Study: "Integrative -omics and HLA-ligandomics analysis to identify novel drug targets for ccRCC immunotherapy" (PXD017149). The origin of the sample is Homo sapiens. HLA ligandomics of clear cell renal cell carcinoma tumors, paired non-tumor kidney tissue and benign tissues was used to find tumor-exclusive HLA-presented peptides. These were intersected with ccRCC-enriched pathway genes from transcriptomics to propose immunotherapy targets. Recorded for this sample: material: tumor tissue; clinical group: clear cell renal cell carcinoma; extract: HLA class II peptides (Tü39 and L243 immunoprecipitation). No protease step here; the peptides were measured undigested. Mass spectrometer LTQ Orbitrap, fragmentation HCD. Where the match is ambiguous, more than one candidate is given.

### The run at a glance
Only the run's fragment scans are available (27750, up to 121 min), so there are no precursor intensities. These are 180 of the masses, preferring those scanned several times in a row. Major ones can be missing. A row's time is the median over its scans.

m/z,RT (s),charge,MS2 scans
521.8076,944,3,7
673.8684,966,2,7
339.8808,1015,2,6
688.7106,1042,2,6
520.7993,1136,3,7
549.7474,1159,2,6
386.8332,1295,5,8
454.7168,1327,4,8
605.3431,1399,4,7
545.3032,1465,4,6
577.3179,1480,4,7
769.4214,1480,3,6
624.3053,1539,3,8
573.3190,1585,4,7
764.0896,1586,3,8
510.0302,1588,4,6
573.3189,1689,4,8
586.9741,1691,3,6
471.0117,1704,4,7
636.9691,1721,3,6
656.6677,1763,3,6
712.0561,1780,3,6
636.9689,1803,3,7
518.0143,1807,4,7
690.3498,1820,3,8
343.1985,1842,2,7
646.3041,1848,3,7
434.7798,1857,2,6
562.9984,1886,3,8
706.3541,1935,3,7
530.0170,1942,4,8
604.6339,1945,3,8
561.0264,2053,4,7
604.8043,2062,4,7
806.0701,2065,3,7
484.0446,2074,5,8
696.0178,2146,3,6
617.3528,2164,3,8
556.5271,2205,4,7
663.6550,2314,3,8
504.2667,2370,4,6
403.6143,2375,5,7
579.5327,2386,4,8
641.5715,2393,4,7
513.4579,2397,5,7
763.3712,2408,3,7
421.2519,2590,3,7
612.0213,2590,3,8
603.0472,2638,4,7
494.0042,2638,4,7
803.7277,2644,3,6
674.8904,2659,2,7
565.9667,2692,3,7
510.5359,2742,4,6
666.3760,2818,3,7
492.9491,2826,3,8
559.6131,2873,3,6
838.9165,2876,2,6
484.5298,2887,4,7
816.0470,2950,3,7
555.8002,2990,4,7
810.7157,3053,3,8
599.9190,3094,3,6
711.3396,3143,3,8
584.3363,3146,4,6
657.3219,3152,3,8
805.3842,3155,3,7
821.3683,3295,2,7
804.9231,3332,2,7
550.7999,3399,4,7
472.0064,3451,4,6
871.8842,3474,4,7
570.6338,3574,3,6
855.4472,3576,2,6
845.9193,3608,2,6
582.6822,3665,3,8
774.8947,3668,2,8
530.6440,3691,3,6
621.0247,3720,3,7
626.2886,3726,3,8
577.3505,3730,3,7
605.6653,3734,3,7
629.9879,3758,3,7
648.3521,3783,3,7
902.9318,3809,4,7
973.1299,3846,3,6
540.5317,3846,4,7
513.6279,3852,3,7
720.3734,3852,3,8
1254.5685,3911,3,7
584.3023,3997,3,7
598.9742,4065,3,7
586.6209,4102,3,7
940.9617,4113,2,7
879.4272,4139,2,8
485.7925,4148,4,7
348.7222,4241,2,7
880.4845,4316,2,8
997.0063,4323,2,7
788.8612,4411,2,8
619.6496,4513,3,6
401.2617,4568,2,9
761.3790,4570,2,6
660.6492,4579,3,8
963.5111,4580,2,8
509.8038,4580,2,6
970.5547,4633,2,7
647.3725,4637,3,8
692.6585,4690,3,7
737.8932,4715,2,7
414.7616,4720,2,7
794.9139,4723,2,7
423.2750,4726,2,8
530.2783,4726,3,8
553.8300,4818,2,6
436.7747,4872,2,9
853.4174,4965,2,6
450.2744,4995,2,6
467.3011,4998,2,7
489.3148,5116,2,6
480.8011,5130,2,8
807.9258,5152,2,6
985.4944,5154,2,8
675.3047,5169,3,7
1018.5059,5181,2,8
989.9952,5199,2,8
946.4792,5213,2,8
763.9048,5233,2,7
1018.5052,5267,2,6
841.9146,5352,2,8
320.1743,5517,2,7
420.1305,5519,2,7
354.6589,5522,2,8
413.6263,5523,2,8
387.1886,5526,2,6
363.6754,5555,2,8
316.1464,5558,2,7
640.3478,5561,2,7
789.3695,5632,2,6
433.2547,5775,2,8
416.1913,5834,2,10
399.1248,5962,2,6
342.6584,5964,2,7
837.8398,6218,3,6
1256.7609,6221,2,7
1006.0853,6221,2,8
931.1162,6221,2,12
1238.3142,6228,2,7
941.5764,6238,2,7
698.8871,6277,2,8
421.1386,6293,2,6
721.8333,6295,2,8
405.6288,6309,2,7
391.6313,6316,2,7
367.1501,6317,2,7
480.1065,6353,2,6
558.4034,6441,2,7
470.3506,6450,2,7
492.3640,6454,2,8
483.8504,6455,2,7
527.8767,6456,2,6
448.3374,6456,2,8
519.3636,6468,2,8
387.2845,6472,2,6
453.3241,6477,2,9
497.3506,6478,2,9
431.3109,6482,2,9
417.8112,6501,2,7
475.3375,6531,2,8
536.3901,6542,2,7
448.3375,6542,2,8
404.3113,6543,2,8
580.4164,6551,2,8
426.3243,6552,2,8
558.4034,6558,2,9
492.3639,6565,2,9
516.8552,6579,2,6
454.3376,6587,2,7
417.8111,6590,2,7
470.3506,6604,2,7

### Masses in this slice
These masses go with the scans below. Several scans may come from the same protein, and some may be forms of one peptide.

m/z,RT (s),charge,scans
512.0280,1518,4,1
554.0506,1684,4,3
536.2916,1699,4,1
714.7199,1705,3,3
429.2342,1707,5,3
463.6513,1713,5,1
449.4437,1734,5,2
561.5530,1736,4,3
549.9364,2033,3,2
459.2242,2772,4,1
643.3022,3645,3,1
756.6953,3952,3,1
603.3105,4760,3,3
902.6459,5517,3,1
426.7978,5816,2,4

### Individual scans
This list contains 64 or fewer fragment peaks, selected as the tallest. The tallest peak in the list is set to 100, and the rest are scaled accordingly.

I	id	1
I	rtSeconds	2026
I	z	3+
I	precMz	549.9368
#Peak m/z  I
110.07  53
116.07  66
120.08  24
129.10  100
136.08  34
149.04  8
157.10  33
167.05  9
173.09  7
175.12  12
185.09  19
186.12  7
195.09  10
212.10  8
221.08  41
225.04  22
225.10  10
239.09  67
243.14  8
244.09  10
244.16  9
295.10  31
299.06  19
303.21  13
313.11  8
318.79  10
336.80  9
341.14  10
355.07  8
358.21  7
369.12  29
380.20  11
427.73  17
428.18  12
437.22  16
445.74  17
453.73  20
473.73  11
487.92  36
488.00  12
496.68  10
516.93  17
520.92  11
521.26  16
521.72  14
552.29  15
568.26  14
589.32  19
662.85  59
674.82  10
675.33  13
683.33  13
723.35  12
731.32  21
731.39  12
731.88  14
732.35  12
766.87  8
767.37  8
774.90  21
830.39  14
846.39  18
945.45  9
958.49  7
Annotation: y1 +P = 116.07, y2 +K = 244.16, y4 +GG = 358.21, y6 +GH = 552.29, y7 +M = 683.33, y8 +Y = 846.39, y9 +V = 945.45, y12 2+ +EFK = 675.33, y13 2+ +N = 732.35, y14 3+ +P = 520.92, b2 +SP = 185.09, b4 +NE = 428.18, b14 2+ = 766.87, y13-H2O 2+ = 723.35, b10-H2O 2+ = 568.26, a2 = 157.10, internal GGK = 243.14, internal PNE = 341.14, internal HGGK = 380.20, H immonium = 110.07, F immonium = 120.08, Y immonium = 136.08, y14 3+ isotope = 521.26, b14 2+ isotope = 767.37
Sequence: SPNEFKVYMGHGGKP (prob. 99%)

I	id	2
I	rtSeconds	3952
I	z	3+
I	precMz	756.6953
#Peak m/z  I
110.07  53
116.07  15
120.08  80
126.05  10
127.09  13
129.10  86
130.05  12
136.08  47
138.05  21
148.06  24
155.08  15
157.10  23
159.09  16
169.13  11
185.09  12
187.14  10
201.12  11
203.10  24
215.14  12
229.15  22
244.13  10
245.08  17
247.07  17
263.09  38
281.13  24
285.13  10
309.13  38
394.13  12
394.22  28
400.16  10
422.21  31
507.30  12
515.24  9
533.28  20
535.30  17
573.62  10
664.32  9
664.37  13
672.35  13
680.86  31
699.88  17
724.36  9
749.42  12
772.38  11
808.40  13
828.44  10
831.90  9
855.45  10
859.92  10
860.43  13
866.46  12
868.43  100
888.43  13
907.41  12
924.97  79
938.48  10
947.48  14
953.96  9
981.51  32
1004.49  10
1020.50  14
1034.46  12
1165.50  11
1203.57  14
Annotation: y1 +E = 148.06, y2 +D = 263.09, y3 +M = 394.13, y8 = 1034.46, y9 +M = 1165.50, b2 +VG = 157.10, y1-H2O = 130.05, y2-H2O = 245.08, b8-H2O = 724.36, b10-H2O = 938.48, a2 = 129.10, internal DHF = 400.16, internal PSSDK = 515.24, H immonium = 110.07, F immonium = 120.08
Sequence: VGPSSDKALTFMKDHFLMDE (prob. 90%)

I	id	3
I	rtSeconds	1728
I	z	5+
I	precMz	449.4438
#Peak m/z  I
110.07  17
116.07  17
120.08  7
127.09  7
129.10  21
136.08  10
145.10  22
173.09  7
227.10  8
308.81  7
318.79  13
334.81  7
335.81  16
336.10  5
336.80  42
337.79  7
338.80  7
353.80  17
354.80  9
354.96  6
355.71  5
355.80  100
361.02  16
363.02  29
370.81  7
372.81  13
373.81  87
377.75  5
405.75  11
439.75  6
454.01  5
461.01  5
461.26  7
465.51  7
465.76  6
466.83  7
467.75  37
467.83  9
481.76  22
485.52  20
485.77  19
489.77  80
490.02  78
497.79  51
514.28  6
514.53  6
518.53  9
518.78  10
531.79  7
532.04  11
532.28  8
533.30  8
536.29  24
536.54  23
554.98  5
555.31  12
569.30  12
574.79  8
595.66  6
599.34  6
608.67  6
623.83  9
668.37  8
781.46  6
Annotation: y1 +P = 116.07, y5 = 569.30, y6 +V = 668.37, y7 +L = 781.46, y9 2+ +GR = 497.79, y10 2+ +D = 555.31, y11 2+ +H = 623.83, y14 3+ +FLR = 554.98, b2 +TA = 173.09, y2-H2O = 227.10, a2 = 145.10, H immonium = 110.07, F immonium = 120.08
Sequence: TADHRFLRHDGRLVARPEP (prob. 99%)

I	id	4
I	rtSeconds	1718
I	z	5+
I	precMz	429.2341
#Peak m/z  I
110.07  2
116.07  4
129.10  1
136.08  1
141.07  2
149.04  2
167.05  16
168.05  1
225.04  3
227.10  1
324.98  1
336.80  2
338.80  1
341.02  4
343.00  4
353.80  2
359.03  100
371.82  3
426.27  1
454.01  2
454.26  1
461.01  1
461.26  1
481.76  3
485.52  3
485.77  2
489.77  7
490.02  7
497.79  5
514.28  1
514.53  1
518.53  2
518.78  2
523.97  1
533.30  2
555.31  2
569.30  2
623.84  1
Relative to scan 3, this peptide measures about 101.05 Da lighter. Shared peaks include that scan's y1, y5, y9 2+, y10 2+ and y11 2+.
Annotation: y1 +P = 116.07, y5 = 569.30, y9 2+ = 497.79, y10 2+ +D = 555.31, y11 2+ +H = 623.84, y2-H2O = 227.10, H immonium = 110.07
Sequence: ADHRFLRHDGRLVARPEP (prob. 90%)

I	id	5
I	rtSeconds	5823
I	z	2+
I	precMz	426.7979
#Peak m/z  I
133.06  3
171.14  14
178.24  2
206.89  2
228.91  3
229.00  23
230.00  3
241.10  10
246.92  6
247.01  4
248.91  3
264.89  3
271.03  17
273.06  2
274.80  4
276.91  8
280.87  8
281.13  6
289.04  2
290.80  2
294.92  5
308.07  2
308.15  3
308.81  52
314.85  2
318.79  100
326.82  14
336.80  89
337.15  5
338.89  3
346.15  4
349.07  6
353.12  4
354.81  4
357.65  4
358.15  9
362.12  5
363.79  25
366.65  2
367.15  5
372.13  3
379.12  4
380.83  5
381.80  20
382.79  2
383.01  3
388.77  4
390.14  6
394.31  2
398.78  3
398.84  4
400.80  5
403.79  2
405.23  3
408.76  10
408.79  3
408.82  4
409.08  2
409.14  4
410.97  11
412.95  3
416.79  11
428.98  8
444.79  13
Annotation: nothing assigned
Sequence: no reliable match

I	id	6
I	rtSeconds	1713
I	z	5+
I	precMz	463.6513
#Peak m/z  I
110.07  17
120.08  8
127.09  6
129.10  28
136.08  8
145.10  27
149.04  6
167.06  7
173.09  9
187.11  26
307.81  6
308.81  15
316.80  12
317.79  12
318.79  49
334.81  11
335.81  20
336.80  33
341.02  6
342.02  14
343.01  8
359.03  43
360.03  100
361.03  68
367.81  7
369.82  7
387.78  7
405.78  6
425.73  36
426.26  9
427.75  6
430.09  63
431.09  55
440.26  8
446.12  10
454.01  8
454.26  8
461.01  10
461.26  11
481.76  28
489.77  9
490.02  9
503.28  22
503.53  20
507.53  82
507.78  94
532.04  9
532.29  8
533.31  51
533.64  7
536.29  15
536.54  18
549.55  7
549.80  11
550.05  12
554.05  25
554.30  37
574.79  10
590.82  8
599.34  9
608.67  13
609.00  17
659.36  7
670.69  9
Compared with scan 3, this peptide measures about 71.04 Da heavier. Shared peaks include that scan's b2. Moved by the same mass, divided by the ion's charge: scan 3's y1 to 187.11 (y2 here), y9 2+ to 533.31 (y10 2+ here), y10 2+ to 590.82 (y11 2+ here), y11 2+ to 659.36 (y12 2+ here).
Annotation: y2 +PA = 187.11, y10 2+ = 533.31, y11 2+ +D = 590.82, y12 2+ +H = 659.36, b2 +TA = 173.09, a2 = 145.10, H immonium = 110.07, F immonium = 120.08
Sequence: TADHRFLRHDGRLVARPEPA (prob. 90%)

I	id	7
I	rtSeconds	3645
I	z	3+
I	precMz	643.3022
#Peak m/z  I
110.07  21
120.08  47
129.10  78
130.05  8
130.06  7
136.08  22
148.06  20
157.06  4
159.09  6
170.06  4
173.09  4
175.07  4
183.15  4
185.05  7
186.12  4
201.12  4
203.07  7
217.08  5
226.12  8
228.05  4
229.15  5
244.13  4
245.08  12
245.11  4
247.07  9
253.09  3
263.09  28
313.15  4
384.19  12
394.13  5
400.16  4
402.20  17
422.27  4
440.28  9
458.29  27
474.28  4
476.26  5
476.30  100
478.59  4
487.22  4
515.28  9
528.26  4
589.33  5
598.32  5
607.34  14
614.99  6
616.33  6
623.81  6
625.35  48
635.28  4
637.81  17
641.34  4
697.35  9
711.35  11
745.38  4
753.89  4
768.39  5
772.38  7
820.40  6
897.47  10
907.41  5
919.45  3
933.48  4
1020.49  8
Relative to scan 2, the neutral mass is about 340.18 Da lighter. Recurring here: that scan's y1, y2 and y3.
Annotation: y1 +E = 148.06, y2 +D = 263.09, y3 +M = 394.13, b2 +SD = 203.07, b4 +KA = 402.20, b5 +L = 515.28, b6 +T = 616.33, b11 2+ = 637.81, b12 2+ +F = 711.35, y1-H2O = 130.05, y2-H2O = 245.08, b2-H2O = 185.05, b3-H2O = 313.15, b4-H2O = 384.19, b6-H2O = 598.32, b7-H2O = 745.38, a2 = 175.07, internal DHF = 400.16, internal KDHF = 528.26, H immonium = 110.07, F immonium = 120.08
Sequence: SDKALTFMKDHFLMDE (prob. 99%)

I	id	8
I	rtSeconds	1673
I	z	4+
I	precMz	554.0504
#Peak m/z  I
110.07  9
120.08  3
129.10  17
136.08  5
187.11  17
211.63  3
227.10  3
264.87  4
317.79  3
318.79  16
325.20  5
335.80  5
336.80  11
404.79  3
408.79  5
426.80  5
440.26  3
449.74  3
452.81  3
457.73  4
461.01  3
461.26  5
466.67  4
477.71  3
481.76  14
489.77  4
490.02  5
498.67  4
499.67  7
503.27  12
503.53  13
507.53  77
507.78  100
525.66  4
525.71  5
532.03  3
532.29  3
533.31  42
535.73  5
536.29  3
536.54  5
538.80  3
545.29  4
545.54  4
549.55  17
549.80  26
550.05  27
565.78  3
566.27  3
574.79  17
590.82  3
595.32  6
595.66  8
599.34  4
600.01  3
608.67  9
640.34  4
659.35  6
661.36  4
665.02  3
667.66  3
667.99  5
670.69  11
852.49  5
Compared with scan 4, this peptide measures about 71.04 Da heavier. Shifted by that mass, divided by the ion's charge: scan 4's y1 to 187.11 (y2 here), y5 to 640.34 (y6 here), y9 2+ to 533.31 (y10 2+ here), y10 2+ to 590.82 (y11 2+ here), y11 2+ to 659.35 (y12 2+ here).
Annotation: y2 +PA = 187.11, y6 = 640.34, y8 +LV = 852.49, y10 2+ +GR = 533.31, y11 2+ +D = 590.82, y12 2+ +H = 659.35, y17 4+ = 507.53, y18 4+ +D = 536.29, b9 2+ = 574.79, b9-H2O 2+ = 565.78, b9-NH3 2+ = 566.27, p-H2O 4+ = 549.55, p-NH3 4+ = 549.80, internal ARP = 325.20, H immonium = 110.07, F immonium = 120.08, y17 4+ isotope = 507.78, y18 4+ isotope = 536.54, p-NH3 4+ isotope = 550.05
Sequence: ADHRFLRHDGRLVARPEPA (prob. 90%)

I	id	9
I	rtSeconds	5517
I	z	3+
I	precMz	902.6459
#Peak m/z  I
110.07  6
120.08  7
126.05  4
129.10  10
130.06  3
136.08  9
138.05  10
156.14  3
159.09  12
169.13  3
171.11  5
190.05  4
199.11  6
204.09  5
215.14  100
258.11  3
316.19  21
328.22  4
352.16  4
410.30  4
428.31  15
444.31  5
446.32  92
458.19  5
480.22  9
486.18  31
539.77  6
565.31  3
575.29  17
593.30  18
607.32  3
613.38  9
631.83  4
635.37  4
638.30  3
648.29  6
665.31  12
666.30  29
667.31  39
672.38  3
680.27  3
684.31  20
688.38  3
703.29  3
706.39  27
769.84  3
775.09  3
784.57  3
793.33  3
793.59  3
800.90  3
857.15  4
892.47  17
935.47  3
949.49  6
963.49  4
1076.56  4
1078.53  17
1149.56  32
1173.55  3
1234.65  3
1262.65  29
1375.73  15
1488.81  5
Annotation: nothing assigned
Sequence: no reliable match

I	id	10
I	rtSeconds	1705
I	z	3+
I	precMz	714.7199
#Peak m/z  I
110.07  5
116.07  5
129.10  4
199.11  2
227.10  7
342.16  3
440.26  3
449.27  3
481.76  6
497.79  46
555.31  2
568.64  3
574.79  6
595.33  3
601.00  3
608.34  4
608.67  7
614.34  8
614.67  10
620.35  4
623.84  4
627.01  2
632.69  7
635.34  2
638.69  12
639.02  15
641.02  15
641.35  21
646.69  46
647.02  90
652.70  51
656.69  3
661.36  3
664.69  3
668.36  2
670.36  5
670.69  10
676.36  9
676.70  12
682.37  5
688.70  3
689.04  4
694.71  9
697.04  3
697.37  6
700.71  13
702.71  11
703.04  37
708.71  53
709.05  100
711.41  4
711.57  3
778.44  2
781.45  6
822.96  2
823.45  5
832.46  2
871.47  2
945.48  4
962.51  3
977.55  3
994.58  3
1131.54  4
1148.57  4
Same neutral mass as scan 4, at another charge and at about the same time. Recurring here: that scan's y1, y9 2+, y10 2+ and y11 2+.
Annotation: y1 +P = 116.07, y3 +PE = 342.16, y7 = 781.45, y9 +GR = 994.58, y9 2+ = 497.79, y10 2+ +D = 555.31, y11 2+ +H = 623.84, y16 3+ = 652.70, b9 = 1148.57, b9 2+ = 574.79, y2-H2O = 227.10, y9-NH3 = 977.55, y14-NH3 2+ = 823.45, b9-NH3 = 1131.54, p-H2O 3+ = 708.71, p-NH3 3+ = 709.05, H immonium = 110.07
Sequence: ADHRFLRHDGRLVARPEP (prob. 90%)

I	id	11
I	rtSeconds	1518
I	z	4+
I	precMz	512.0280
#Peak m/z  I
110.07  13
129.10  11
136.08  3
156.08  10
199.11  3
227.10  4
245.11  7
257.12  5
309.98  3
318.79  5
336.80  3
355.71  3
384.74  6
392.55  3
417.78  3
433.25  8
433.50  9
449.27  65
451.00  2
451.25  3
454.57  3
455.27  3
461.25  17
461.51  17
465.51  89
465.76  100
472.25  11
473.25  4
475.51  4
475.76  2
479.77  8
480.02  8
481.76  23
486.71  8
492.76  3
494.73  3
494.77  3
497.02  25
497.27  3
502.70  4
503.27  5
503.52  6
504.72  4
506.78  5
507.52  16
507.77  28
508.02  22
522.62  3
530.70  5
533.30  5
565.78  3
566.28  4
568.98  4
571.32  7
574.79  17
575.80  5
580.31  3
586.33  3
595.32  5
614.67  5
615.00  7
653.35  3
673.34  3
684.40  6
Compared with scan 4, this peptide measures about 97.05 Da lighter. Shifted by that mass, divided by the ion's charge: that scan's y5 to 472.25 (y4 here), y9 2+ to 449.27 (y8 2+ here), y10 2+ to 506.78 (y9 2+ here).
Annotation: y2 +PE = 245.11, y4 +AR = 472.25, y5 +V = 571.32, y6 +L = 684.40, y8 2+ +GR = 449.27, y9 2+ +D = 506.78, y13 3+ = 522.62, y15 4+ +HR = 465.51, b9 2+ = 574.79, b11 3+ +GR = 454.57, y2-H2O = 227.10, b9-H2O 2+ = 565.78, b9-NH3 2+ = 566.28, p-H2O 4+ = 507.52, p-NH3 4+ = 507.77, H immonium = 110.07, y15 4+ isotope = 465.76, p-NH3 4+ isotope = 508.02
Sequence: ADHRFLRHDGRLVARPE (prob. 99%)

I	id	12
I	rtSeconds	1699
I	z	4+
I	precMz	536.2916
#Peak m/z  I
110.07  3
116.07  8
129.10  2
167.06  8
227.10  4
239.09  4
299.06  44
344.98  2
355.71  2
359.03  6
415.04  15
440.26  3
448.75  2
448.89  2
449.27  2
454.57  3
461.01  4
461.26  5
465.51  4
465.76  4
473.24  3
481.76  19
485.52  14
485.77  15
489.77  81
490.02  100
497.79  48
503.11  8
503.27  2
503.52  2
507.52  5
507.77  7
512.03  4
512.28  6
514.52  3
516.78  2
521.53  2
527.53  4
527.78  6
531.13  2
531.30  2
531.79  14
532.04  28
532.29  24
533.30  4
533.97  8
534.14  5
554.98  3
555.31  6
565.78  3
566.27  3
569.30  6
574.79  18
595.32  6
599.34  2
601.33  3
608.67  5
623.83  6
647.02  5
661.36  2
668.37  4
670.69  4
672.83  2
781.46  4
The same neutral mass as scan 10, in a different charge state and at about the same time. Recurring here: that scan's b9 2+, y1, y7, y9 2+, y10 2+ and y11 2+.
Annotation: y1 +P = 116.07, y5 = 569.30, y6 +V = 668.37, y7 +L = 781.46, y9 2+ +GR = 497.79, y10 2+ +D = 555.31, y11 2+ +H = 623.83, y14 3+ +FLR = 554.98, y16 4+ +HR = 489.77, b7 2+ = 448.75, b9 2+ +HD = 574.79, b11 3+ +GR = 454.57, y2-H2O = 227.10, b9-H2O 2+ = 565.78, b9-NH3 2+ = 566.27, b11-NH3 2+ = 672.83, p-H2O 4+ = 531.79, p-NH3 4+ = 532.04, H immonium = 110.07, y16 4+ isotope = 490.02, p-NH3 4+ isotope = 532.29
Sequence: ADHRFLRHDGRLVARPEP (prob. 90%)

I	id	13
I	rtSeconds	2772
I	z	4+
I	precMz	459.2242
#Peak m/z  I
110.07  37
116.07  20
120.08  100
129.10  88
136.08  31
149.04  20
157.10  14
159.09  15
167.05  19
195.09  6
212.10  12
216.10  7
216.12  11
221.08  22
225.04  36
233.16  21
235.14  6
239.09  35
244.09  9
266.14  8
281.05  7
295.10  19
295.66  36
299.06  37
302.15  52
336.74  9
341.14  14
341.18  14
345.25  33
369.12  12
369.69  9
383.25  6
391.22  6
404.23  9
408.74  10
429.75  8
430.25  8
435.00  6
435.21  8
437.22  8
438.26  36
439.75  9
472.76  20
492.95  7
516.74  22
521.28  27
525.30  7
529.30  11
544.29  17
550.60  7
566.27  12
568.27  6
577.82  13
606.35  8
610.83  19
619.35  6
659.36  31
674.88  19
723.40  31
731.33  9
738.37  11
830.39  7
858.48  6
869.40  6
Compared with scan 1, this peptide measures about 186.08 Da heavier. Moved by the same mass: that scan's y1 to 302.15 (y2 here), y4 to 544.29 (y5 here), y6 to 738.37 (y7 here), y7 to 869.40 (y8 here).
Annotation: y2 +PW = 302.15, y5 +GGK = 544.29, y6 2+ +H = 341.18, y7 +G = 738.37, y7 2+ = 369.69, y8 +M = 869.40, y8 2+ = 435.21, y9 2+ +Y = 516.74, y10 2+ +V = 566.27, y14 3+ = 550.60, b10-H2O 2+ = 568.27, a2 = 157.10, internal PNE = 341.14, H immonium = 110.07, F immonium = 120.08, Y immonium = 136.08, W immonium = 159.09
Sequence: SPNEFKVYMGHGGKPW (prob. 99%)

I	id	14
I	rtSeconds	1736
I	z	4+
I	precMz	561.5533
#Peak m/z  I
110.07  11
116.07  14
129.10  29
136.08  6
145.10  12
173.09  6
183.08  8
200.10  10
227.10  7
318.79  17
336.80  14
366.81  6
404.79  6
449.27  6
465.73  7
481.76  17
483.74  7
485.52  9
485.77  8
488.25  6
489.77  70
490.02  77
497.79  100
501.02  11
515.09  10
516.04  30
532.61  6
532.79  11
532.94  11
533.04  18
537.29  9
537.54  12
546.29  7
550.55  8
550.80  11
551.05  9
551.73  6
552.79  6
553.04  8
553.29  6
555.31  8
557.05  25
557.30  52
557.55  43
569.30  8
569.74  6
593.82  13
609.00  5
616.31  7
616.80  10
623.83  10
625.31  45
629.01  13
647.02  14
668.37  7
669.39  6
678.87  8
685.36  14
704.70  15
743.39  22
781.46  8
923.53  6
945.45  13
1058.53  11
The same neutral mass as scan 3, in a different charge state and at about the same time. Recurring here: that scan's b2, y1, y5, y6, y7, y9 2+, y10 2+ and y11 2+.
Annotation: y1 +P = 116.07, y5 = 569.30, y6 +V = 668.37, y7 +L = 781.46, y9 2+ +GR = 497.79, y10 2+ +D = 555.31, y11 2+ +H = 623.83, y16 4+ = 489.77, b2 +TA = 173.09, b10 2+ = 625.31, b12 3+ +GR = 488.25, y2-H2O = 227.10, b10-H2O 2+ = 616.31, b10-NH3 2+ = 616.80, a2 = 145.10, p-H2O 4+ = 557.05, p-NH3 4+ = 557.30, H immonium = 110.07, y16 4+ isotope = 490.02, p-NH3 4+ isotope = 557.55
Sequence: TADHRFLRHDGRLVARPEP (prob. 90%)

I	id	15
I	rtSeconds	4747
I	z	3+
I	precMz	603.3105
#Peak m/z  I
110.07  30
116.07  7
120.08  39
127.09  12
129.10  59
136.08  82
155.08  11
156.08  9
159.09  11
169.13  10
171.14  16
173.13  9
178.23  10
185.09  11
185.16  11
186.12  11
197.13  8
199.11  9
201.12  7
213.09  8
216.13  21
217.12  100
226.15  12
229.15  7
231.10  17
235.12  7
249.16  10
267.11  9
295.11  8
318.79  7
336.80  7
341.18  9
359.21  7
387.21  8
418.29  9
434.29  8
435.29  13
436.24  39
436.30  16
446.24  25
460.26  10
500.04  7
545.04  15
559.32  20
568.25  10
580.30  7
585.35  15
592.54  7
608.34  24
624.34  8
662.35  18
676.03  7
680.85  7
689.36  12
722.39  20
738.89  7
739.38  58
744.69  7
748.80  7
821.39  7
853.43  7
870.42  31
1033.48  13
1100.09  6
Annotation: y2 +PT = 217.12, y6 = 662.35, b2 +DP = 213.09, b3 +K = 341.18, b6 +GPL = 608.34, b7 +M = 739.38, b8 +M = 870.42, b9 +Y = 1033.48, y2-H2O = 199.11, a2 = 185.09, internal KMV = 359.21, internal SKMV = 446.24, internal ISKM = 460.26, Y immonium = 136.08
Sequence: DPKGPLMMYISKMVPT (prob. 99%)

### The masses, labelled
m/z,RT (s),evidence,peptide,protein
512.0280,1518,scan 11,ADHRFLRHDGRLVARPE,FSCN1
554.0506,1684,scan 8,ADHRFLRHDGRLVARPEPA,FSCN1
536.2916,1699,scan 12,ADHRFLRHDGRLVARPEP,FSCN1
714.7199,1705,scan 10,ADHRFLRHDGRLVARPEP,FSCN1
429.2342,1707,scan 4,ADHRFLRHDGRLVARPEP,FSCN1
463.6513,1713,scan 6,TADHRFLRHDGRLVARPEPA,FSCN1
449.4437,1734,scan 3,TADHRFLRHDGRLVARPEP,FSCN1
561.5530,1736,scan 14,TADHRFLRHDGRLVARPEP,FSCN1
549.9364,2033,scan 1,SPNEFKVYMGHGGKP,CNDP2
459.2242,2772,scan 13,SPNEFKVYMGHGGKPW,CNDP2
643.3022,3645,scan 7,SDKALTFMKDHFLMDE,SEMA4A
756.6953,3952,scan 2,VGPSSDKALTFMKDHFLMDE,SEMA4A
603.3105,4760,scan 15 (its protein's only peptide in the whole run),DPKGPLMMYISKMVPT,EEF2 (rests on one peptide)
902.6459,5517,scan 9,unassigned,-
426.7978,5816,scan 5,unassigned,-

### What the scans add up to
- Scans 1 and 13: 2 peptides of Cytosolic non-specific dipeptidase (CNDP2, Q96KP4). These scans cover residues 370-385 of its 475 residues.
- Scans 2 and 7: 2 peptides of Semaphorin-4A (SEMA4A, Q9H3S1). These scans cover residues 381-400 of its 761 residues.
- Scans 3, 4, 6, 8, 10, 11, 12 and 14: 5 peptides of Fascin (FSCN1, Q16658). These scans cover residues 190-209 of its 493 residues.